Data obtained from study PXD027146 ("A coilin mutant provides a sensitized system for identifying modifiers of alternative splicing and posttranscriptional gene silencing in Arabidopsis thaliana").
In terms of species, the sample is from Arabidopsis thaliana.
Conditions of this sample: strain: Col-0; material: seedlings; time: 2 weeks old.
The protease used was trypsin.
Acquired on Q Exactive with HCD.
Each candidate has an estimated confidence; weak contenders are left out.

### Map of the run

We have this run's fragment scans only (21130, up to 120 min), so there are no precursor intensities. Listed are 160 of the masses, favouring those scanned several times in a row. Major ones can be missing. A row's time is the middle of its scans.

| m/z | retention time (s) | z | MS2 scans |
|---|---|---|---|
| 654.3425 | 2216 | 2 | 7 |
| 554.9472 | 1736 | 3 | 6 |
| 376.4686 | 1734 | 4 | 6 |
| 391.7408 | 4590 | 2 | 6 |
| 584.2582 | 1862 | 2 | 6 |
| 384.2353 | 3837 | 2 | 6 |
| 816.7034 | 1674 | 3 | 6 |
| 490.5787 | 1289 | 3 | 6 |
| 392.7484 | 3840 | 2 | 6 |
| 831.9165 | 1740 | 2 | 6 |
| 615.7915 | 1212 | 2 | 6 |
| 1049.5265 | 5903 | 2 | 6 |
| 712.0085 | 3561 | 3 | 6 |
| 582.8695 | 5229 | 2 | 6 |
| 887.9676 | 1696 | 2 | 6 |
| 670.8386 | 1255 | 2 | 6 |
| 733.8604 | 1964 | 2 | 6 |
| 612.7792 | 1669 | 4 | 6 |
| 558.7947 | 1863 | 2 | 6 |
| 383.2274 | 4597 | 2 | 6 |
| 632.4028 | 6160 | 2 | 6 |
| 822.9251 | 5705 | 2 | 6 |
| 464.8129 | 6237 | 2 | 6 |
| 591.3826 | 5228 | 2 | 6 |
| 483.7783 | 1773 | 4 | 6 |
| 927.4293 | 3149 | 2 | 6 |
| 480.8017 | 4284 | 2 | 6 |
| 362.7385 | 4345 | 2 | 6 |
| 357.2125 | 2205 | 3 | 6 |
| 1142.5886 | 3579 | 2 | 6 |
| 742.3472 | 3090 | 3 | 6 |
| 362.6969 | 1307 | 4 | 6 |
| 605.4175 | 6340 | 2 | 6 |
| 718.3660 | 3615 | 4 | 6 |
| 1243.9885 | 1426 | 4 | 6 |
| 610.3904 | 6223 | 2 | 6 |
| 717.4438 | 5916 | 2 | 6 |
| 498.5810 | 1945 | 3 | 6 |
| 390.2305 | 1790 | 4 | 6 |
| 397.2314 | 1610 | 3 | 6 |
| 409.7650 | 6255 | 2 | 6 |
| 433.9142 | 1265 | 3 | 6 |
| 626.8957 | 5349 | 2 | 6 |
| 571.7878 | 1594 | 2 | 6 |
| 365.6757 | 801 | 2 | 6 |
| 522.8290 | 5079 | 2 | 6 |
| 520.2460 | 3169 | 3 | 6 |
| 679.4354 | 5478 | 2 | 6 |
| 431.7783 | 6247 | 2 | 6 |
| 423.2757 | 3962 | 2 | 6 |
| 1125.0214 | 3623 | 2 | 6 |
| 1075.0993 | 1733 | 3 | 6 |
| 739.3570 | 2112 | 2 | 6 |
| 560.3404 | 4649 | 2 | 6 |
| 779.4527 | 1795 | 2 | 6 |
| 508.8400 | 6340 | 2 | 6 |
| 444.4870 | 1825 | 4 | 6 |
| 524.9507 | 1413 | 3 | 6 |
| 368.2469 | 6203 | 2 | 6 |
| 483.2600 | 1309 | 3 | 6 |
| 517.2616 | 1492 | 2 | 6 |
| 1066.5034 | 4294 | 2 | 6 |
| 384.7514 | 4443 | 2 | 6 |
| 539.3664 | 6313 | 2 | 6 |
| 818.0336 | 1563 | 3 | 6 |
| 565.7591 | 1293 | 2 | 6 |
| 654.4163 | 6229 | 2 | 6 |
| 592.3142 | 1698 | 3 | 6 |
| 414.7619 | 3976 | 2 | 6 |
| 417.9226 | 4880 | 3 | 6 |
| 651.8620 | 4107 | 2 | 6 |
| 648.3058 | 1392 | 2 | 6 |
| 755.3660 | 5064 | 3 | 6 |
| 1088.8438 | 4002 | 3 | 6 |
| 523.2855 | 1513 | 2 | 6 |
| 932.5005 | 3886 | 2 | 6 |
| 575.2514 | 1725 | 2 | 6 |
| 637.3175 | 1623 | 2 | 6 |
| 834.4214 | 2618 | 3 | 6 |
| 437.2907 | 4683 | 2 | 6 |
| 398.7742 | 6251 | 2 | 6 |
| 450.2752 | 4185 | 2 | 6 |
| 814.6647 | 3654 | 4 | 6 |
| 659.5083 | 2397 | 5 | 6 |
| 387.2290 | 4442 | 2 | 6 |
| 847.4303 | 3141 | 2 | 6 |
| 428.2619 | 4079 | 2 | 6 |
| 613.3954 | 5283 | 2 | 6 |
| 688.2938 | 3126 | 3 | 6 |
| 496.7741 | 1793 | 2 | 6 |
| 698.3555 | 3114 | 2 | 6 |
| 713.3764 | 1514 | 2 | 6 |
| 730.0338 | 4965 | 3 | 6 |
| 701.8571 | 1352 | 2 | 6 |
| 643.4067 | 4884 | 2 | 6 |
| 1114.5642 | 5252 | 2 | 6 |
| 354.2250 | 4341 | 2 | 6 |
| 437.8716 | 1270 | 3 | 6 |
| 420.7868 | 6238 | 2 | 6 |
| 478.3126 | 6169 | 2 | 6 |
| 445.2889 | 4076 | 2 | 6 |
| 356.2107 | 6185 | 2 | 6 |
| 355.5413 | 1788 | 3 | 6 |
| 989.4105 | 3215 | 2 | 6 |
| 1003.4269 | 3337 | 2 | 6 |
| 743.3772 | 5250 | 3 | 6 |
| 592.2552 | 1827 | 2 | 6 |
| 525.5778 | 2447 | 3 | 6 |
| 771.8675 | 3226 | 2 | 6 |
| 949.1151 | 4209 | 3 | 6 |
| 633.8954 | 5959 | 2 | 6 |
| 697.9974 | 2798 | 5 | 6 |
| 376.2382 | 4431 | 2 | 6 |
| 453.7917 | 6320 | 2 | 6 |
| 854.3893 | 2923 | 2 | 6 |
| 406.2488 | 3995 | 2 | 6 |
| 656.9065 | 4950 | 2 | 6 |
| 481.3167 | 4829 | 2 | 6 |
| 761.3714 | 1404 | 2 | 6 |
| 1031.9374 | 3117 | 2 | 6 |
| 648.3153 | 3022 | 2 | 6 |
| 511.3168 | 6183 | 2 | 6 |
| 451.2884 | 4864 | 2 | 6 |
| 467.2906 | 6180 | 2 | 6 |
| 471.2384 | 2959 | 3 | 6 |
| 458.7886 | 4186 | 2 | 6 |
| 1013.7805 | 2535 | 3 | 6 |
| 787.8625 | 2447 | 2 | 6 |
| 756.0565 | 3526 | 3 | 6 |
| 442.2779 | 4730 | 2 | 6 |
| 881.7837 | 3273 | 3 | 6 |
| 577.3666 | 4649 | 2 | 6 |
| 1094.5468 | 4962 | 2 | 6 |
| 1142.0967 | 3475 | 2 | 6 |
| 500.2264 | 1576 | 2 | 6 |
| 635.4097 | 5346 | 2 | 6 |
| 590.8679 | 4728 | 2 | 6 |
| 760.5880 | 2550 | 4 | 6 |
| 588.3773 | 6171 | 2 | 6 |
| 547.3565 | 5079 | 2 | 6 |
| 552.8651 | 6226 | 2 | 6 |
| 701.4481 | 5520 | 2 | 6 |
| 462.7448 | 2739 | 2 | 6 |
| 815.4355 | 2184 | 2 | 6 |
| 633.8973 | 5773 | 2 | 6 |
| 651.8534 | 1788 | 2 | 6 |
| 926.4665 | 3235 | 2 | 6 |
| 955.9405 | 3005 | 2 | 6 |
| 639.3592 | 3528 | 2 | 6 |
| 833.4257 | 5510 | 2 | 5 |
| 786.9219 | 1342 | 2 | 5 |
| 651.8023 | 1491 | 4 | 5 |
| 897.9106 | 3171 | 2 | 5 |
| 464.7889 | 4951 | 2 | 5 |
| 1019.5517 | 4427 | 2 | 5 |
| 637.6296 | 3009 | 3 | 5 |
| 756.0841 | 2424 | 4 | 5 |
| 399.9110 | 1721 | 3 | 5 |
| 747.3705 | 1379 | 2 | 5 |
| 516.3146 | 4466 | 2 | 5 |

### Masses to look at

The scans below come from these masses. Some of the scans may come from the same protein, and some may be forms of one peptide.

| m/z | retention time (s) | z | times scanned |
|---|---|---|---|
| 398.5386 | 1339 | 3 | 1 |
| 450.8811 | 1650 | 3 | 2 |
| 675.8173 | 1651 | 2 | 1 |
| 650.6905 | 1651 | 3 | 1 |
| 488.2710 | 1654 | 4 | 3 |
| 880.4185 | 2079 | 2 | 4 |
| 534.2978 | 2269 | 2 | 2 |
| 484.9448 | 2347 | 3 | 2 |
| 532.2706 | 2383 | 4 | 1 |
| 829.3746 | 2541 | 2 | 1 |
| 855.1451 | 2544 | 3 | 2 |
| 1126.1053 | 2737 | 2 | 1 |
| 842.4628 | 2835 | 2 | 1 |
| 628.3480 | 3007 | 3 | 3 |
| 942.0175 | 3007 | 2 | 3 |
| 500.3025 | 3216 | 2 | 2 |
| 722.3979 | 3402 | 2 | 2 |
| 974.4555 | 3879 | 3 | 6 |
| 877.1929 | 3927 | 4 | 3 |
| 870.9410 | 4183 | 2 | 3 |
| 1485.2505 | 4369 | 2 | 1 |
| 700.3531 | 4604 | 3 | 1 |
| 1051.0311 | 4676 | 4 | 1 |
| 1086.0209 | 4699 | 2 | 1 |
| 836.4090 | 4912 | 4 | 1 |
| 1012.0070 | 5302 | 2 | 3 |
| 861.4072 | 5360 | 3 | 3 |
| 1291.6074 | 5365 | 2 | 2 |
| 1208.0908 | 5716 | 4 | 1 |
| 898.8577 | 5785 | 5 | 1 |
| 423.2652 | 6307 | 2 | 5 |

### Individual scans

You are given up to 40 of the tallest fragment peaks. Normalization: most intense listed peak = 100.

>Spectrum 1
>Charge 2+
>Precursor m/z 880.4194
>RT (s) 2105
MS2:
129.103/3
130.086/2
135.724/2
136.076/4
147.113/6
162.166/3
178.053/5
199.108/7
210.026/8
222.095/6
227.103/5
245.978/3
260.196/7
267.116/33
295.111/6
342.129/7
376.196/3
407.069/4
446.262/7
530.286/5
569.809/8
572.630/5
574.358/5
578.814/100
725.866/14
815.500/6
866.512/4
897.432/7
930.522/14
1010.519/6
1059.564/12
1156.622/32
Top hit: unidentified

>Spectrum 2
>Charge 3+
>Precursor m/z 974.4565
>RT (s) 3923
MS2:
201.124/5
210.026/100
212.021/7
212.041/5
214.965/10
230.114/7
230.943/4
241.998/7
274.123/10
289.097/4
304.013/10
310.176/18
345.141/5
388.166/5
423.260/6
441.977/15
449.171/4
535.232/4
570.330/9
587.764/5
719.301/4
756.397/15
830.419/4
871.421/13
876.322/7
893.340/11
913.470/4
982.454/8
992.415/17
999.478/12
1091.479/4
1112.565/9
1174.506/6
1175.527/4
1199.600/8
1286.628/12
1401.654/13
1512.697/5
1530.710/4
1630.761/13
Top hit: no confident match

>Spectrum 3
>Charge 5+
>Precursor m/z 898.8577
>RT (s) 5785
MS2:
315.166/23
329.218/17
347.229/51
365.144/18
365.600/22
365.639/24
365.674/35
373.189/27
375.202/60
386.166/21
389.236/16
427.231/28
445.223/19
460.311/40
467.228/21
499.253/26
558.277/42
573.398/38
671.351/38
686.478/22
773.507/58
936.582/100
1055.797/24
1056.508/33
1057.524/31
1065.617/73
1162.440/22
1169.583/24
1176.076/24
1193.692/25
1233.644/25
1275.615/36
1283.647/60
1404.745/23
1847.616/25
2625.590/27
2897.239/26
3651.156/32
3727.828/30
Top hit: GQLQMIQEQISNLEAQITDVRQEIEC(+57.02)QNQEYSLLLSIK
Probability correct: 0.90
Source protein: Keratin, type I cytoskeletal 9 (KRT9, P35527, Homo sapiens) (or a close relative), a common contaminant
Fragment assignments: [(347.229, "y(3)"), (460.311, "y(4)"), (573.398, "y(5)"), (686.478, "y(6)"), (773.507, "y(7)"), (936.582, "y(8)"), (1065.617, "y(9)"), (1193.692, "y(10)"), (1283.647, "y(21)^2"), (427.231, "b(4)"), (558.277, "b(5)"), (671.351, "b(6)"), (1056.508, "b(9)"), (1169.583, "b(10)"), (329.218, "y(3)-H2O"), (315.166, "internal ISN"), (373.189, "internal LQM"), (386.166, "internal QEQ"), (499.253, "internal IQEQ")]

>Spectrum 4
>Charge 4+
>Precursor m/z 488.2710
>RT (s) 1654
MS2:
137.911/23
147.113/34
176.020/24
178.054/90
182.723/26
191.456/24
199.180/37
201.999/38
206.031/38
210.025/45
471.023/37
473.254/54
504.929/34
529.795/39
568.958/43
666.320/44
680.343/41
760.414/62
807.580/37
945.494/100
Top hit: VKEGDHIIIGQC(+57.02)RPLSK
Probability correct: 0.55
Also possible: VKEGDHLIIGQC(+57.02)RPLSK 0.35
These differ only by I and L, which have the same mass.
Source protein: Small ribosomal subunit protein uS17z (RPS11A, P16181)
Fragment assignments (best match): [(147.113, "y(1)"), (760.414, "y(6)"), (945.494, "y(8)"), (473.254, "y(8)^2"), (529.795, "y(9)^2"), (666.320, "b(6)")]

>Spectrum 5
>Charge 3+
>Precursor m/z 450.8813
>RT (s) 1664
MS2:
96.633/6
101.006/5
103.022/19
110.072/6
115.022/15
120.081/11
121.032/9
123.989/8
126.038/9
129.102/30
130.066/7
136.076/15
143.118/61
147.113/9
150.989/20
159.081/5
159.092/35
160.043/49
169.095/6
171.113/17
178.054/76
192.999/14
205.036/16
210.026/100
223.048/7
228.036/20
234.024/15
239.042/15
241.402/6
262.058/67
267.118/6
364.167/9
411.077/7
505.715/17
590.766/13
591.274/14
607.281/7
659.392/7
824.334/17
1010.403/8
Top hit: AVGIWGC(+57.02)KDC(+57.02)GK
Probability correct: 0.99
Source protein: Large ribosomal subunit protein eL43y (RPL37AC, Q8RXU5)
Fragment assignments: [(147.113, "y(1)"), (364.167, "y(3)"), (607.281, "y(5)"), (824.334, "y(7)"), (1010.403, "y(8)"), (505.715, "y(8)^2"), (590.766, "y(10)^2"), (171.113, "b(2)"), (129.102, "y(1)-H2O"), (143.118, "a(2)"), (159.092, "imm(W)")]

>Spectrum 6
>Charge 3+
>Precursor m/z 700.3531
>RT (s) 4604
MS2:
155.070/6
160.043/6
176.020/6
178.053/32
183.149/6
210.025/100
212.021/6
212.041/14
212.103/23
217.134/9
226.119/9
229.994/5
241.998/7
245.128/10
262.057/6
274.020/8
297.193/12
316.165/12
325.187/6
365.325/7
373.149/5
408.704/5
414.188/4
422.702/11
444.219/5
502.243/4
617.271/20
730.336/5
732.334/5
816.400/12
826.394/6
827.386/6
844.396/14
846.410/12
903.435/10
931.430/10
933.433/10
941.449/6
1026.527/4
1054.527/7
Top hit: NNGQITCLPLQTPCPDRTK
Probability correct: 0.30
Source protein: hypothetical protein (AT9943_LOCUS2847, A0A7G2DZ50), if the peptide is right
Fragment assignments: [(816.400, "y(7)"), (408.704, "y(7)^2"), (844.396, "b(8)"), (941.449, "b(9)"), (1054.527, "b(10)")]

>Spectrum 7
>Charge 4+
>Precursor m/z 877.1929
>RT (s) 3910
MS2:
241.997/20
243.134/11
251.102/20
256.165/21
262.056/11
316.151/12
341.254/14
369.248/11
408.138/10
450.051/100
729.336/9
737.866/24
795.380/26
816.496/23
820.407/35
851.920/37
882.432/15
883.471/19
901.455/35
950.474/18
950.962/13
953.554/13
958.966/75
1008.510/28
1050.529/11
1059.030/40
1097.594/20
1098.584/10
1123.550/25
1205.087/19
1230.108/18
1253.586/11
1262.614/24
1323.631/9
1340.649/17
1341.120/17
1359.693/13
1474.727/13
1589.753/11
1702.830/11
Top hit: VVGILESQGVDYETVDVLDDEYNHGLRETLK
Probability correct: 0.99
Source protein: Bifunctional monothiol glutaredoxin-S16, chloroplastic (GRXS16, Q8H7F6)
Fragment assignments: [(816.496, "y(7)"), (953.554, "y(8)"), (1359.693, "y(11)"), (1474.727, "y(12)"), (737.866, "y(12)^2"), (1589.753, "y(13)"), (795.380, "y(13)^2"), (1702.830, "y(14)"), (851.920, "y(14)^2"), (901.455, "y(15)^2"), (958.966, "y(16)^2"), (1008.510, "y(17)^2"), (1059.030, "y(18)^2"), (1123.550, "y(19)^2"), (1205.087, "y(20)^2"), (1262.614, "y(21)^2"), (1340.649, "y(23)^2"), (256.165, "b(3)"), (369.248, "b(4)"), (883.471, "b(9)"), (1097.594, "b(11)"), (1050.529, "y(18)-NH3^2"), (1253.586, "y(21)-H2O^2"), (341.254, "a(4)"), (243.134, "internal LE"), (316.151, "internal TVD"), (408.138, "internal DYE")]

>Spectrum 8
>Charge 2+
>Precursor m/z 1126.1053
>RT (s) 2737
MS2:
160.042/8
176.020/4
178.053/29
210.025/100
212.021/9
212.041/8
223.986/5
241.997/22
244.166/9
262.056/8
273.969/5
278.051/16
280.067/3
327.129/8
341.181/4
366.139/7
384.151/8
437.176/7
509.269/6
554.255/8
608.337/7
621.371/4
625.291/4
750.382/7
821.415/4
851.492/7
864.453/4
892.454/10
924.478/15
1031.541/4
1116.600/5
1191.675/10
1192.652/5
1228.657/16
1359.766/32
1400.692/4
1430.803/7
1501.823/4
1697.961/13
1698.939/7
Top hit: GPGGDVAPVAAPAPAATPAPTAAVPK
Probability correct: 0.90
Source protein: Large ribosomal subunit protein eL19x (RPL19A, Q9SRX2)
Fragment assignments: [(244.166, "y(2)"), (851.492, "y(9)"), (1191.675, "y(13)"), (1359.766, "y(15)"), (1430.803, "y(16)"), (1501.823, "y(17)"), (1697.961, "y(19)"), (384.151, "b(5)"), (554.255, "b(7)"), (750.382, "b(9)"), (821.415, "b(10)"), (892.454, "b(11)"), (366.139, "b(5)-H2O"), (864.453, "a(11)"), (327.129, "internal PGGD"), (341.181, "internal PAAT"), (509.269, "internal PAPAAT")]

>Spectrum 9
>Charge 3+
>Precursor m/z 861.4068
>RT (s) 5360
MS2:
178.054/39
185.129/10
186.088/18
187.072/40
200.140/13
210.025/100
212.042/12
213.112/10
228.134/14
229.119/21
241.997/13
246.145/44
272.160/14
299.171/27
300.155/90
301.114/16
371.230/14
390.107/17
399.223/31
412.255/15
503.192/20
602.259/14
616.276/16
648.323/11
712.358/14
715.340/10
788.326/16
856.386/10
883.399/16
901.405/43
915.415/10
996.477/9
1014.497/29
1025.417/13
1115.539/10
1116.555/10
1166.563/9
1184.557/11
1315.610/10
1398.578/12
Top hit: GELVGGC(+57.02)DILTSMYENGELANILN
Probability correct: 0.90
Source protein: Bifunctional monothiol glutaredoxin-S16, chloroplastic (GRXS16, Q8H7F6)
Fragment assignments: [(246.145, "y(2)"), (187.072, "b(2)"), (300.155, "b(3)"), (399.223, "b(4)"), (788.326, "b(8)"), (901.405, "b(9)"), (1014.497, "b(10)"), (1115.539, "b(11)"), (228.134, "y(2)-H2O"), (229.119, "y(2)-NH3"), (883.399, "b(9)-H2O"), (996.477, "b(10)-H2O"), (1184.557, "b(12)-H2O"), (1315.610, "b(13)-H2O"), (272.160, "a(3)"), (371.230, "a(4)"), (185.129, "internal LA"), (186.088, "internal AN"), (299.171, "internal LAN"), (301.114, "internal ENG"), (390.107, "internal GGC(+57.02)D"), (412.255, "internal LANI")]

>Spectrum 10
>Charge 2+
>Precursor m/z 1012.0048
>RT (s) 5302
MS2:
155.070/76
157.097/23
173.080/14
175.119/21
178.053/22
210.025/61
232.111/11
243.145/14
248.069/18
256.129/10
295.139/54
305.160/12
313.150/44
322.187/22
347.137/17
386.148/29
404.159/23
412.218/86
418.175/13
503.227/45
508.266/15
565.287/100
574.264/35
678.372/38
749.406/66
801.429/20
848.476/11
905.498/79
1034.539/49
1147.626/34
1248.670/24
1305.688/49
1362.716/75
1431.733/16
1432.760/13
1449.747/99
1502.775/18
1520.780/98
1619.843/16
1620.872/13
Top hit: MGSAGVASSSSDVAISALREK
Probability correct: 0.90
Source protein: Vacuole membrane protein KMS1 (KMS1, Q5XF36)
Fragment assignments: [(1362.716, "y(13)"), (1449.747, "y(14)"), (1520.780, "y(15)"), (1619.843, "y(16)"), (347.137, "b(4)"), (404.159, "b(5)"), (503.227, "b(6)"), (574.264, "b(7)"), (1431.733, "y(14)-H2O"), (1502.775, "y(15)-H2O"), (801.429, "y(16)-H2O^2"), (386.148, "b(5)-H2O")]

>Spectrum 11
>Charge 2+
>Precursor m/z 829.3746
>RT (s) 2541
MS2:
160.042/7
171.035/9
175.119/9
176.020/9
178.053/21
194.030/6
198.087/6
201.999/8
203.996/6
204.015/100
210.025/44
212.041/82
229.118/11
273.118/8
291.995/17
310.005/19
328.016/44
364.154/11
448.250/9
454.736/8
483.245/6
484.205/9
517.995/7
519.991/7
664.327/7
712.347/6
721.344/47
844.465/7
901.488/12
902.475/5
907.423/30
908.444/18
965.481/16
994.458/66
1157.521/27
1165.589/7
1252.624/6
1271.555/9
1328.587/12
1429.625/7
Top hit: LDTGNYSWGSEATTR
Probability correct: 0.99
Source protein: Small ribosomal subunit protein eS8z (RPS8A, Q93VG5)
Fragment assignments: [(175.119, "y(1)"), (448.250, "y(4)"), (664.327, "y(6)"), (721.344, "y(7)"), (907.423, "y(8)"), (994.458, "y(9)"), (1157.521, "y(10)"), (1271.555, "y(11)"), (1328.587, "y(12)"), (1429.625, "y(13)"), (229.118, "b(2)"), (484.205, "b(5)-NH3"), (273.118, "internal TGN")]

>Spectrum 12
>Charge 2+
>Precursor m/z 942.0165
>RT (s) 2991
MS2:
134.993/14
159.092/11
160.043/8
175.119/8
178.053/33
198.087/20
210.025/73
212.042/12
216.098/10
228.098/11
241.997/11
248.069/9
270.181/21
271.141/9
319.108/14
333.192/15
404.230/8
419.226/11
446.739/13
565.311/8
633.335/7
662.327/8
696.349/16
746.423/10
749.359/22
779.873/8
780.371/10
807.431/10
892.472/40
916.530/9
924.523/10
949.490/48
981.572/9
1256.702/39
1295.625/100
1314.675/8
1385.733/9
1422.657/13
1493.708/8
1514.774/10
Top hit: VGIVEEPDKAVLTQAWK
Probability correct: 0.99
Source protein: Bifunctional monothiol glutaredoxin-S16, chloroplastic (GRXS16, Q8H7F6)
Fragment assignments: [(333.192, "y(2)"), (404.230, "y(3)"), (633.335, "y(5)"), (746.423, "y(6)"), (916.530, "y(8)"), (1256.702, "y(11)"), (1385.733, "y(12)"), (1514.774, "y(13)"), (807.431, "y(14)^2"), (270.181, "b(3)"), (159.092, "imm(W)")]
Apparently also in the isolation window: SC(+57.02)AAAGTEC(+57.02)LISGWGNTK (2+, m/z 941.92): b(2) 248.069, b(3) 319.108, y(4) 419.226, y(6) 662.327, y(7) 749.359, y(14) 1493.708

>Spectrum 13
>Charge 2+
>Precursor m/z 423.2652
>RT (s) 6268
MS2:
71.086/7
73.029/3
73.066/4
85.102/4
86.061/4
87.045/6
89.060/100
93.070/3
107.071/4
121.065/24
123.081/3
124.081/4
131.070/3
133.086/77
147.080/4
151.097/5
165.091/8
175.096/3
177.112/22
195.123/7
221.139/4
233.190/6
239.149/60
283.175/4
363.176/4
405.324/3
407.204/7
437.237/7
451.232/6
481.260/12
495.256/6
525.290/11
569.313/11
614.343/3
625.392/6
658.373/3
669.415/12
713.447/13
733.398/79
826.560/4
Top hit: unidentified

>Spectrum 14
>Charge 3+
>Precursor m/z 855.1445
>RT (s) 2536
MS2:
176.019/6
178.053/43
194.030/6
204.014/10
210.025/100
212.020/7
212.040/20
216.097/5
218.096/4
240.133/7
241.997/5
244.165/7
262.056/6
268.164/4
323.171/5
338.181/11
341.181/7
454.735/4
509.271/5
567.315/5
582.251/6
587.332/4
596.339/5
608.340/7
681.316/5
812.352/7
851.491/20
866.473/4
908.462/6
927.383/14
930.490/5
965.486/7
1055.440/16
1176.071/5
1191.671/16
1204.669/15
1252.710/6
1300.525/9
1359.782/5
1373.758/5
Against scan 8, the neutral mass is about 312.22 Da heavier. The peaks in common include scan 8's y(2), y(9) and y(13). Shifted by that mass: scan 8's b(7) to 866.473 (b(10) here), b(11) to 1204.669 (b(14) here).
Top hit: LAKGPGGDVAPVAAPAPAATPAPTAAVPK
Probability correct: 0.60
Source protein: Large ribosomal subunit protein eL19x (RPL19A, Q9SRX2), if the peptide is right
Fragment assignments: [(244.165, "y(2)"), (851.491, "y(9)"), (1191.671, "y(13)"), (596.339, "y(13)^2"), (866.473, "b(10)"), (567.315, "b(13)^2"), (1204.669, "b(14)"), (587.332, "y(13)-H2O^2")]

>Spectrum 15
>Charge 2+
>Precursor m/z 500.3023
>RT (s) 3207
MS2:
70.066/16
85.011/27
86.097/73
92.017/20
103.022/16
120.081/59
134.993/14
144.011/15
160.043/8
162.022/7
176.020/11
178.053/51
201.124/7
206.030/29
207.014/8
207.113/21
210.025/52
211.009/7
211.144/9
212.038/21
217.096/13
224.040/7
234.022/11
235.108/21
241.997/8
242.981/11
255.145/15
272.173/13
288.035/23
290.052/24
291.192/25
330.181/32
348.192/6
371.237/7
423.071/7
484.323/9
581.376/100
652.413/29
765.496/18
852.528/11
Top hit: FSLAPLVPR
Probability correct: 0.99
Source protein: Phosphoglycerate kinase 1, chloroplastic (PGK1, Q9LD57) (or a close relative)
Fragment assignments: [(272.173, "y(2)"), (371.237, "y(3)"), (484.323, "y(4)"), (581.376, "y(5)"), (291.192, "y(5)^2"), (652.413, "y(6)"), (765.496, "y(7)"), (852.528, "y(8)"), (235.108, "b(2)"), (348.192, "b(3)"), (255.145, "y(2)-NH3"), (217.096, "b(2)-H2O"), (330.181, "b(3)-H2O"), (207.113, "a(2)"), (201.124, "internal SL"), (211.144, "internal PL"), (70.066, "imm(P)"), (86.097, "imm(L/I)"), (120.081, "imm(F)")]

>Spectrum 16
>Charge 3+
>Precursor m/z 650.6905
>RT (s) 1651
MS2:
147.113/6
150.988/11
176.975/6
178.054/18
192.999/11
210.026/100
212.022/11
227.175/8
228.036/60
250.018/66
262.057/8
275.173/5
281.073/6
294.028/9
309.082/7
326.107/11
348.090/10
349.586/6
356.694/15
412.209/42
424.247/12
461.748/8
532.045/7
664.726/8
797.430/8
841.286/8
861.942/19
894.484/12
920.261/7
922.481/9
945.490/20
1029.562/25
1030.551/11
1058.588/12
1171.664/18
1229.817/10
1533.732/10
Top hit: VKEGDHIIIGQC(+57.02)RPLSK
Probability correct: 0.55
Also possible: VKEGDHLIIGQC(+57.02)RPLSK 0.35
These differ only by I and L, which have the same mass.
Source protein: Small ribosomal subunit protein uS17z (RPS11A, P16181)
Fragment assignments (best match): [(147.113, "y(1)"), (945.490, "y(8)"), (1058.588, "y(9)"), (1171.664, "y(10)"), (797.430, "y(14)^2"), (861.942, "y(15)^2")]

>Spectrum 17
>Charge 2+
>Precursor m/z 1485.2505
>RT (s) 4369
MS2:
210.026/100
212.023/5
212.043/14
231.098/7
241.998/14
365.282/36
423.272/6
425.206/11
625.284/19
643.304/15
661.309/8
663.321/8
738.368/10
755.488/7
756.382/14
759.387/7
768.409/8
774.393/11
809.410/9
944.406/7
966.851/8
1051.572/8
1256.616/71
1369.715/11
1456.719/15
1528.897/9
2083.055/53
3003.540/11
Top hit: SLTETELLPITEADSIPSASGVYAVYDK
Probability correct: 0.90
Source protein: Bifunctional monothiol glutaredoxin-S16, chloroplastic (GRXS16, Q8H7F6)
Fragment assignments: [(425.206, "y(3)"), (1256.616, "y(12)"), (1369.715, "y(13)"), (1456.719, "y(14)"), (2083.055, "y(20)"), (661.309, "b(6)"), (774.393, "b(7)"), (643.304, "b(6)-H2O"), (756.382, "b(7)-H2O"), (231.098, "internal TE")]

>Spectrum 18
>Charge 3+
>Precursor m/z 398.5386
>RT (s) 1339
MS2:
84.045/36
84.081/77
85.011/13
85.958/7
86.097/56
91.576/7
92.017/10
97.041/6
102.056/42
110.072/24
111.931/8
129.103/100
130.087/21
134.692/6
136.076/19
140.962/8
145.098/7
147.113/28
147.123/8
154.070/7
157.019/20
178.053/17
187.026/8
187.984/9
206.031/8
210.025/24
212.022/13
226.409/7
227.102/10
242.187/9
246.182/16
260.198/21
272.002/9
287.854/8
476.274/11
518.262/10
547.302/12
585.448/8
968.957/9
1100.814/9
Top hit: KYPEEASELK
Probability correct: 0.90
Source protein: Transketolase-1, chloroplastic (TKL-1, Q8RWV0)
Fragment assignments: [(147.113, "y(1)"), (260.198, "y(2)"), (476.274, "y(4)"), (547.302, "y(5)"), (518.262, "b(4)"), (129.103, "y(1)-H2O"), (130.087, "y(1)-NH3"), (242.187, "y(2)-H2O"), (84.045, "imm(E-H2O)"), (84.081, "imm(K-NH3)"), (86.097, "imm(L/I)"), (102.056, "imm(E)"), (136.076, "imm(Y)")]

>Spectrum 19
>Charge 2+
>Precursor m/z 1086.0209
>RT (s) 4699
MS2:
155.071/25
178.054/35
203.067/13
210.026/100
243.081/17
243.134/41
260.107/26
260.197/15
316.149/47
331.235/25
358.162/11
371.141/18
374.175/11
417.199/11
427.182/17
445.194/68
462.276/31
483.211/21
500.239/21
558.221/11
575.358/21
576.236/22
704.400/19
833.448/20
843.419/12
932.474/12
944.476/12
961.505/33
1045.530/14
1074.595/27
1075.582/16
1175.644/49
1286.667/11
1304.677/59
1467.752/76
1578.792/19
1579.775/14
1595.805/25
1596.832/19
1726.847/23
Top hit: SDLEMQYETLQEELMALK
Probability correct: 0.99
Source protein: Keratin, type I cytoskeletal 9 (KRT9, P35527, Homo sapiens) (or a close relative), a common contaminant
Fragment assignments: [(260.197, "y(2)"), (331.235, "y(3)"), (462.276, "y(4)"), (575.358, "y(5)"), (704.400, "y(6)"), (833.448, "y(7)"), (961.505, "y(8)"), (1074.595, "y(9)"), (1175.644, "y(10)"), (1304.677, "y(11)"), (1467.752, "y(12)"), (1595.805, "y(13)"), (1726.847, "y(14)"), (203.067, "b(2)"), (316.149, "b(3)"), (445.194, "b(4)"), (576.236, "b(5)"), (944.476, "y(8)-NH3"), (1286.667, "y(11)-H2O"), (1578.792, "y(13)-NH3"), (427.182, "b(4)-H2O"), (558.221, "b(5)-H2O"), (417.199, "a(4)"), (243.134, "internal LE"), (260.107, "internal MQ"), (358.162, "internal DLE"), (374.175, "internal LEM"), (500.239, "internal LQEE")]

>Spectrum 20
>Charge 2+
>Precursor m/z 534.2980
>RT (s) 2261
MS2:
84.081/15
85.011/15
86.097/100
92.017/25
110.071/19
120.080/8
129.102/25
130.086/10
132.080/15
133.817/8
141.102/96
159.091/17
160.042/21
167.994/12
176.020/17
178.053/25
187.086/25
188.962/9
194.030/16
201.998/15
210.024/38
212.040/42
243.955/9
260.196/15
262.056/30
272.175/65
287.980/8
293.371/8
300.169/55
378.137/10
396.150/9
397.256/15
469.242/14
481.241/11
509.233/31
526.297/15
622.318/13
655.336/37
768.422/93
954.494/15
Top hit: LWIEEHIK
Probability correct: 0.99
Source protein: Bifunctional monothiol glutaredoxin-S16, chloroplastic (GRXS16, Q8H7F6)
Fragment assignments: [(260.196, "y(2)"), (397.256, "y(3)"), (526.297, "y(4)"), (655.336, "y(5)"), (768.422, "y(6)"), (954.494, "y(7)"), (300.169, "b(2)"), (129.102, "y(1)-H2O"), (130.086, "y(1)-NH3"), (469.242, "y(7)-NH3^2"), (272.175, "a(2)"), (378.137, "internal EEH-H2O"), (396.150, "internal EEH"), (509.233, "internal IEEH"), (84.081, "imm(K-NH3)"), (86.097, "imm(L/I)"), (110.071, "imm(H)"), (159.091, "imm(W)")]

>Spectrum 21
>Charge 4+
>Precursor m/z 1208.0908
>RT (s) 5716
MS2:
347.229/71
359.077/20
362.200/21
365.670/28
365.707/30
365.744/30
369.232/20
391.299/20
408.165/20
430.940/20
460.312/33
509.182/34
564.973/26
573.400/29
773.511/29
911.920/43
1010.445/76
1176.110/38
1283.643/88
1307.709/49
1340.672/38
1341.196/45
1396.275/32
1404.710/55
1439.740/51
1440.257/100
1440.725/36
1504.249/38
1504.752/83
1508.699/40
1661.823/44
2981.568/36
Compared with scan 3, the neutral mass is about 339.08 Da heavier. Shared peaks include that scan's y(3), y(4), y(5), y(7) and y(21)^2. Shifted by that mass: that scan's b(6) to 1010.445 (b(8) here).
Top hit: YC(+57.02)GQLQM(+15.99)IQEQISNLEAQITDVRQEIEC(+57.02)QNQEYSLLLSIK
Probability correct: 0.90
Source protein: Keratin, type I cytoskeletal 9 (KRT9, P35527, Homo sapiens) (or a close relative), a common contaminant
Fragment assignments: [(347.229, "y(3)"), (460.312, "y(4)"), (573.400, "y(5)"), (773.511, "y(7)"), (1307.709, "y(11)"), (1283.643, "y(21)^2"), (1439.740, "y(24)^2"), (1504.249, "y(25)^2"), (509.182, "b(4)"), (1010.445, "b(8)"), (1508.699, "b(12)"), (1504.752, "y(25)^2+i")]

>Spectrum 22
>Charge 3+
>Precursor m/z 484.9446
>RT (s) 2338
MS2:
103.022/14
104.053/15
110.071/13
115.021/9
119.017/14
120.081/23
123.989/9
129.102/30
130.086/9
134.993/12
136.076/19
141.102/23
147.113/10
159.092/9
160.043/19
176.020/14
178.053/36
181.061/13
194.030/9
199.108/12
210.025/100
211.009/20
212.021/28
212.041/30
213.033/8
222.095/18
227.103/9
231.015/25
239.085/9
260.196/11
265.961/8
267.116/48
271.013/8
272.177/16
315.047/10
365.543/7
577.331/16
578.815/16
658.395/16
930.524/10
Top hit: LWIEEHIKVTGK
Probability correct: 0.60
Source protein: Bifunctional monothiol glutaredoxin-S16, chloroplastic (GRXS16, Q8H7F6), if the peptide is right
Fragment assignments: [(147.113, "y(1)"), (577.331, "y(10)^2"), (129.102, "y(1)-H2O"), (130.086, "y(1)-NH3"), (272.177, "a(2)"), (110.071, "imm(H)"), (159.092, "imm(W)")]

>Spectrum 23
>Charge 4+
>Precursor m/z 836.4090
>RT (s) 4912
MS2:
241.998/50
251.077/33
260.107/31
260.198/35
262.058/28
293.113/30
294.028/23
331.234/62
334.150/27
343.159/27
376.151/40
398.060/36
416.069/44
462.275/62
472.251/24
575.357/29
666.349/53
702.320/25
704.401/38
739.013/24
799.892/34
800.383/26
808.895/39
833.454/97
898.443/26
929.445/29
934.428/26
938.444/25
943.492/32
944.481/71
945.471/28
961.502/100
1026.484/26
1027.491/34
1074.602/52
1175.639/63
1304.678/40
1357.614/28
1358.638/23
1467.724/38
Relative to scan 19, the neutral mass is about 1171.58 Da heavier. Shared peaks include that scan's y(2), y(3), y(4), y(5), y(6), y(8), y(10) and y(11).
Top hit: QVLDNLTMEKSDLEMQYETLQEELMALK
Probability correct: 0.90
Source protein: Keratin, type I cytoskeletal 9 (KRT9, P35527, Homo sapiens) (or a close relative), a common contaminant
Fragment assignments: [(260.198, "y(2)"), (331.234, "y(3)"), (462.275, "y(4)"), (575.357, "y(5)"), (704.401, "y(6)"), (961.502, "y(8)"), (1175.639, "y(10)"), (1304.678, "y(11)"), (808.895, "b(14)^2"), (938.444, "b(16)^2"), (943.492, "y(8)-H2O"), (944.481, "y(8)-NH3"), (472.251, "y(8)-H2O^2"), (666.349, "b(6)-NH3"), (898.443, "b(8)-NH3"), (1026.484, "b(9)-H2O"), (799.892, "b(14)-H2O^2"), (800.383, "b(14)-NH3^2"), (929.445, "b(16)-H2O^2"), (260.107, "internal MQ"), (293.113, "internal YE"), (343.159, "internal LDN")]

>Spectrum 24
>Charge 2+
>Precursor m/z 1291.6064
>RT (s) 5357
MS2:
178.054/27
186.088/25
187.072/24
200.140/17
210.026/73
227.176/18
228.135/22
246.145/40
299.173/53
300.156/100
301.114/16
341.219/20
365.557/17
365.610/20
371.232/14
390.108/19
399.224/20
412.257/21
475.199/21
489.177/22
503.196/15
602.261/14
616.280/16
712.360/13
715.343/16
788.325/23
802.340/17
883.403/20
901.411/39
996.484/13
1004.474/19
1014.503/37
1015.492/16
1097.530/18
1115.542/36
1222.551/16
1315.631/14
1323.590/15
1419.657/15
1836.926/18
Same neutral mass as scan 9, at another charge and at about the same time. Recurring here: that scan's b(2), b(3), b(4), b(8), b(9), b(10), b(11) and y(2).
Top hit: GELVGGC(+57.02)DILTSMYENGELANILN
Probability correct: 0.90
Source protein: Bifunctional monothiol glutaredoxin-S16, chloroplastic (GRXS16, Q8H7F6)
Fragment assignments: [(246.145, "y(2)"), (187.072, "b(2)"), (300.156, "b(3)"), (399.224, "b(4)"), (788.325, "b(8)"), (901.411, "b(9)"), (1014.503, "b(10)"), (1115.542, "b(11)"), (228.135, "y(2)-H2O"), (341.219, "y(3)-H2O"), (883.403, "b(9)-H2O"), (996.484, "b(10)-H2O"), (1097.530, "b(11)-H2O"), (371.232, "a(4)"), (299.173, "internal LAN"), (301.114, "internal ENG"), (390.108, "internal GGC(+57.02)D"), (412.257, "internal LANI")]

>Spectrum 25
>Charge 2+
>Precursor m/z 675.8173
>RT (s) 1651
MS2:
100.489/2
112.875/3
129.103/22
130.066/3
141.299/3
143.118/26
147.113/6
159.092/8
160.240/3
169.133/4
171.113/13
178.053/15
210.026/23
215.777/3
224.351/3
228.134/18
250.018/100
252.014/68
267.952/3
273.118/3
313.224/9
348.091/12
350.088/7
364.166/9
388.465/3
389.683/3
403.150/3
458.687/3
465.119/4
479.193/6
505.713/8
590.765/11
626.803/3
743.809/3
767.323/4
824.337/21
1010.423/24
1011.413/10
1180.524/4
Same neutral mass as scan 5, at another charge and at about the same time. The peaks in common include scan 5's b(2), y(1), y(3), y(7), y(8), y(8)^2 and y(10)^2.
Top hit: AVGIWGC(+57.02)KDC(+57.02)GK
Probability correct: 0.99
Source protein: Large ribosomal subunit protein eL43y (RPL37AC, Q8RXU5)
Fragment assignments: [(147.113, "y(1)"), (364.166, "y(3)"), (479.193, "y(4)"), (767.323, "y(6)"), (824.337, "y(7)"), (1010.423, "y(8)"), (505.713, "y(8)^2"), (1180.524, "y(10)"), (590.765, "y(10)^2"), (171.113, "b(2)"), (228.134, "b(3)"), (129.103, "y(1)-H2O"), (143.118, "a(2)"), (159.092, "imm(W)")]

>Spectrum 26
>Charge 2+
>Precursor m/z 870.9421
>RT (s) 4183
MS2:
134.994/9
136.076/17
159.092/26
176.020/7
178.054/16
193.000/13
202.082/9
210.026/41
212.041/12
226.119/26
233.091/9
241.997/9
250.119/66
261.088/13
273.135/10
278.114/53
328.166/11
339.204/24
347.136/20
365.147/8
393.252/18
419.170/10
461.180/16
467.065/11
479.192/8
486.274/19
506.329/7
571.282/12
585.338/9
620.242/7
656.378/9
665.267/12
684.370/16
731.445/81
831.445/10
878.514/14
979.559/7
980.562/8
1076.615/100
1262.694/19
Top hit: NYSNWPTFPQIFVK
Probability correct: 0.99
Source protein: Bifunctional monothiol glutaredoxin-S16, chloroplastic (GRXS16, Q8H7F6)
Fragment assignments: [(393.252, "y(3)"), (506.329, "y(4)"), (731.445, "y(6)"), (878.514, "y(7)"), (979.559, "y(8)"), (1076.615, "y(9)"), (1262.694, "y(10)"), (278.114, "b(2)"), (365.147, "b(3)"), (479.192, "b(4)"), (665.267, "b(5)"), (261.088, "b(2)-NH3"), (347.136, "b(3)-H2O"), (461.180, "b(4)-H2O"), (250.119, "a(2)"), (202.082, "internal SN"), (226.119, "internal PQ"), (339.204, "internal PQI"), (486.274, "internal FPQI"), (585.338, "internal PQIFV"), (684.370, "internal PTFPQI"), (136.076, "imm(Y)"), (159.092, "imm(W)"), (980.562, "y(8)+i")]

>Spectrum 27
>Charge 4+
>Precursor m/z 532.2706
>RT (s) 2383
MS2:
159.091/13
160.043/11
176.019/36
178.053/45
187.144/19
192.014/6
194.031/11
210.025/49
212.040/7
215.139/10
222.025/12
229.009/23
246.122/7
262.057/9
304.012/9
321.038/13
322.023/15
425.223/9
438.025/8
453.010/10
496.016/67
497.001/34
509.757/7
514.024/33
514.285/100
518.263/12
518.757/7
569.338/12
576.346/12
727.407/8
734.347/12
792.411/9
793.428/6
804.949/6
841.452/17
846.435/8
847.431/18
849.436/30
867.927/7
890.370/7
Top hit: ALRLDTGNYSWGSEATTRK
Probability correct: 0.90
Source protein: Small ribosomal subunit protein eS8z (RPS8A, Q93VG5)
Fragment assignments: [(576.346, "y(5)"), (792.411, "y(7)"), (849.436, "y(8)"), (425.223, "y(8)^2"), (518.263, "y(9)^2"), (569.338, "b(5)"), (727.407, "b(7)"), (841.452, "b(8)"), (159.091, "imm(W)")]

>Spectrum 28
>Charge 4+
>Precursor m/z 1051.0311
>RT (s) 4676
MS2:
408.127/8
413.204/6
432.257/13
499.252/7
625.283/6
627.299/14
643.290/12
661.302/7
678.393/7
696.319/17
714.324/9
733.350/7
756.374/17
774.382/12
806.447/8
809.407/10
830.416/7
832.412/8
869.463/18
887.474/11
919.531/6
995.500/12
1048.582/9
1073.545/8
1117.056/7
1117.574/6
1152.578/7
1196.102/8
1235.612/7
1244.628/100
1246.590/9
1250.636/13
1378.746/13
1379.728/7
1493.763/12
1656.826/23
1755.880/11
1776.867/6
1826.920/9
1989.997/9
Against scan 17, the neutral mass is about 1231.61 Da heavier. Shared peaks include that scan's b(6) and b(7). Shifted by that mass: scan 17's y(3) to 1656.826 (y(14) here).
Top hit: SLTETELLPITEADSIPSASGVYAVYDKSDELQFVGISR
Probability correct: 0.99
Source protein: Bifunctional monothiol glutaredoxin-S16, chloroplastic (GRXS16, Q8H7F6)
Fragment assignments: [(432.257, "y(4)"), (678.393, "y(6)"), (806.447, "y(7)"), (919.531, "y(8)"), (1048.582, "y(9)"), (1250.636, "y(11)"), (1378.746, "y(12)"), (1493.763, "y(13)"), (1656.826, "y(14)"), (1755.880, "y(15)"), (1826.920, "y(16)"), (1989.997, "y(17)"), (995.500, "y(17)^2"), (1073.545, "y(19)^2"), (1117.056, "y(20)^2"), (1152.578, "y(21)^2"), (1196.102, "y(22)^2"), (1244.628, "y(23)^2"), (661.302, "b(6)"), (774.382, "b(7)"), (887.474, "b(8)"), (1235.612, "y(23)-H2O^2"), (413.204, "b(4)-H2O"), (643.290, "b(6)-H2O"), (756.374, "b(7)-H2O"), (869.463, "b(8)-H2O"), (499.252, "internal PSASGV"), (627.299, "internal PITEAD")]

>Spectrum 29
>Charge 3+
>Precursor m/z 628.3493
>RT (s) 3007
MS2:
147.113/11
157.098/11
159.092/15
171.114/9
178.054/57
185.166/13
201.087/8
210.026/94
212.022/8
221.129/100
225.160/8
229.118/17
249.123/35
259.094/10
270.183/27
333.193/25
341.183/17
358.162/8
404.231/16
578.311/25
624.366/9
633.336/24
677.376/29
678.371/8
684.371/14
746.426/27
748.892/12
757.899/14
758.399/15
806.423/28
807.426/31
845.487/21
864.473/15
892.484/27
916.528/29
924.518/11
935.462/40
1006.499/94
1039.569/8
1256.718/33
Same neutral mass as scan 12, at another charge and at about the same time. The peaks in common include that scan's b(3), y(2), y(3), y(5), y(6), y(8), y(11) and y(14)^2.
Top hit: VGIVEEPDKAVLTQAWK
Probability correct: 0.99
Source protein: Bifunctional monothiol glutaredoxin-S16, chloroplastic (GRXS16, Q8H7F6)
Fragment assignments: [(147.113, "y(1)"), (333.193, "y(2)"), (404.231, "y(3)"), (633.336, "y(5)"), (746.426, "y(6)"), (845.487, "y(7)"), (916.528, "y(8)"), (1256.718, "y(11)"), (757.899, "y(13)^2"), (807.426, "y(14)^2"), (892.484, "y(16)^2"), (157.098, "b(2)"), (270.183, "b(3)"), (684.371, "y(12)-H2O^2"), (748.892, "y(13)-H2O^2"), (341.183, "internal PDK"), (358.162, "internal VEE"), (159.092, "imm(W)"), (758.399, "y(13)^2+i")]

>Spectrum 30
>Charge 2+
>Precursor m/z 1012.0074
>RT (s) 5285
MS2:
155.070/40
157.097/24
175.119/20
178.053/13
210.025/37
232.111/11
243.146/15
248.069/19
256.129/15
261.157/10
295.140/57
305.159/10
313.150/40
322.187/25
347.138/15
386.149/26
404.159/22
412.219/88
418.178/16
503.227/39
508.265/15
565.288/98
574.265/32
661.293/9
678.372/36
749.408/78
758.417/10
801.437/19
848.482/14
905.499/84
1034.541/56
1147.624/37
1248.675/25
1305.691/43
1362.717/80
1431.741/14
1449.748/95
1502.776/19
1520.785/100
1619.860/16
Same precursor as scan 10 and at about the same time. Shared peaks include that scan's b(4), b(5), b(6), b(7), y(13), y(14), y(15) and y(16).
Top hit: MGSAGVASSSSDVAISALREK
Probability correct: 0.90
Source protein: Vacuole membrane protein KMS1 (KMS1, Q5XF36)
Fragment assignments: [(1362.717, "y(13)"), (1449.748, "y(14)"), (1520.785, "y(15)"), (1619.860, "y(16)"), (347.138, "b(4)"), (404.159, "b(5)"), (503.227, "b(6)"), (574.265, "b(7)"), (661.293, "b(8)"), (1431.741, "y(14)-H2O"), (1502.776, "y(15)-H2O"), (801.437, "y(16)-H2O^2"), (386.149, "b(5)-H2O")]

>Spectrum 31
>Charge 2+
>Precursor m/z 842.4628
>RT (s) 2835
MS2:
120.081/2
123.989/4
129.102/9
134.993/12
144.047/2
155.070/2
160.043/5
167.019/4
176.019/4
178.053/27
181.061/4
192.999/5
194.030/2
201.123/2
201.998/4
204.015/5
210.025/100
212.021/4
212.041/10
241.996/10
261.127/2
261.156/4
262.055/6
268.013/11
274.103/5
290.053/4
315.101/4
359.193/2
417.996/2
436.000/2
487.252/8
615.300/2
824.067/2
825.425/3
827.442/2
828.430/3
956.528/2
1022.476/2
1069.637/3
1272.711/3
Top hit: TGDIVEIKLEVPENK
Probability correct: 0.90
Source protein: Large ribosomal subunit protein bL19cy (At5g47190, Q8RXX5) (or a close relative)
Fragment assignments: [(261.156, "y(2)"), (487.252, "y(4)"), (956.528, "y(8)"), (1069.637, "y(9)"), (274.103, "b(3)"), (615.300, "b(6)"), (129.102, "y(1)-H2O")]

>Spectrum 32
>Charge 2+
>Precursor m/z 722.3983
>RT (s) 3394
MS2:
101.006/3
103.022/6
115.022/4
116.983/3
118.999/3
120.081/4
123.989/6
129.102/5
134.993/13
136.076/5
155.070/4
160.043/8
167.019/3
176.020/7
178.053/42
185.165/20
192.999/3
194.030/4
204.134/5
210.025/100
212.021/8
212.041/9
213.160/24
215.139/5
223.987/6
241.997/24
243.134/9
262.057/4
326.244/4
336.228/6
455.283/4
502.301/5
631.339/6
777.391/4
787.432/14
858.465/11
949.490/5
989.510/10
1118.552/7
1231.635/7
Top hit: IVLEMAGVENALGK
Probability correct: 0.99
Source protein: Small ribosomal subunit protein uS5c (rps5, P93014)
Fragment assignments: [(204.134, "y(2)"), (502.301, "y(5)"), (631.339, "y(6)"), (787.432, "y(8)"), (858.465, "y(9)"), (989.510, "y(10)"), (1118.552, "y(11)"), (1231.635, "y(12)"), (213.160, "b(2)"), (326.244, "b(3)"), (455.283, "b(4)"), (129.102, "y(1)-H2O"), (185.165, "a(2)")]

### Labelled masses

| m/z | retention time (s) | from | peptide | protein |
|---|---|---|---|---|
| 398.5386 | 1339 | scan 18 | KYPEEASELK | TKL-1 |
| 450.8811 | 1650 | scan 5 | AVGIWGC(+57.02)KDC(+57.02)GK | RPL37AC |
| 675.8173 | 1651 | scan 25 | AVGIWGC(+57.02)KDC(+57.02)GK | RPL37AC |
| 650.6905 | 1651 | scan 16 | VKEGDHIIIGQC(+57.02)RPLSK (I or L uncertain) | RPS11A |
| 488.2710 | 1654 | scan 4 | VKEGDHIIIGQC(+57.02)RPLSK (I or L uncertain) | RPS11A |
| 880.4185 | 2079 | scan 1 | unknown | - |
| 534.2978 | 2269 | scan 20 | LWIEEHIK | GRXS16 |
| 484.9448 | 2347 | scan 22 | LWIEEHIKVTGK (uncertain) | GRXS16, if the peptide is right |
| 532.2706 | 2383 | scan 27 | ALRLDTGNYSWGSEATTRK | RPS8A |
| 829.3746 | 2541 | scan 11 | LDTGNYSWGSEATTR | RPS8A |
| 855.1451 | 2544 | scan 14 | LAKGPGGDVAPVAAPAPAATPAPTAAVPK (uncertain) | RPL19A, if the peptide is right |
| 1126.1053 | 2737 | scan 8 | GPGGDVAPVAAPAPAATPAPTAAVPK | RPL19A |
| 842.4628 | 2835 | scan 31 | TGDIVEIKLEVPENK | At5g47190 (or a close relative) |
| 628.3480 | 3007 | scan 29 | VGIVEEPDKAVLTQAWK | GRXS16 |
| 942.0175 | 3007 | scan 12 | VGIVEEPDKAVLTQAWK | GRXS16 |
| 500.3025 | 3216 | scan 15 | FSLAPLVPR | PGK1 (or a close relative) |
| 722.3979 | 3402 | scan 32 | IVLEMAGVENALGK | rps5 |
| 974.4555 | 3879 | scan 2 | unknown | - |
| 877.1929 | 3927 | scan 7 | VVGILESQGVDYETVDVLDDEYNHGLRETLK | GRXS16 |
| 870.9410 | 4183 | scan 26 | NYSNWPTFPQIFVK | GRXS16 |
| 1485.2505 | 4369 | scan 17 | SLTETELLPITEADSIPSASGVYAVYDK | GRXS16 |
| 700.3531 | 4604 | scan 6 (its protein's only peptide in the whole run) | NNGQITCLPLQTPCPDRTK (only a guess) | hypothetical protein (A0A7G2DZ50), if the peptide is right (rests on one peptide) |
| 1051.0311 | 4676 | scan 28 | SLTETELLPITEADSIPSASGVYAVYDKSDELQFVGISR | GRXS16 |
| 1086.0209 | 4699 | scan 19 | SDLEMQYETLQEELMALK | KRT9 of Homo sapiens (or a close relative), a contaminant |
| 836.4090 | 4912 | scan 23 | QVLDNLTMEKSDLEMQYETLQEELMALK | KRT9 of Homo sapiens (or a close relative), a contaminant |
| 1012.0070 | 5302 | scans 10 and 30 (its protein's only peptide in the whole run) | MGSAGVASSSSDVAISALREK | KMS1 (rests on one peptide) |
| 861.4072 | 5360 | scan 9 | GELVGGC(+57.02)DILTSMYENGELANILN | GRXS16 |
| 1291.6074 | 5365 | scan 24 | GELVGGC(+57.02)DILTSMYENGELANILN | GRXS16 |
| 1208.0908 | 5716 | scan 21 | YC(+57.02)GQLQM(+15.99)IQEQISNLEAQITDVRQEIEC(+57.02)QNQEYSLLLSIK | KRT9 of Homo sapiens (or a close relative), a contaminant |
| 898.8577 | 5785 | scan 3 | GQLQMIQEQISNLEAQITDVRQEIEC(+57.02)QNQEYSLLLSIK | KRT9 of Homo sapiens (or a close relative), a contaminant |
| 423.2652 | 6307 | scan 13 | probably a PEG-type polymer or detergent, one of a series with steps of C2H4O | - |

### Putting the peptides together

- Scans 3, 19, 21 and 23: 4 peptides of Keratin, type I cytoskeletal 9 (KRT9, P35527, Homo sapiens), a common contaminant. These scans cover residues 262-289 and 405-444 of its 623 residues.
- Scans 7, 9, 12, 17, 20, 24, 26, 28 and 29: 7 peptides of Bifunctional monothiol glutaredoxin-S16, chloroplastic (GRXS16, Q8H7F6). These scans cover residues 68-106, 128-152 and 225-293 of its 293 residues. Scan 22 may belong here too.
- Scans 11 and 27: 2 peptides of Small ribosomal subunit protein eS8z (RPS8A, Q93VG5). These scans cover residues 58-76 of its 222 residues.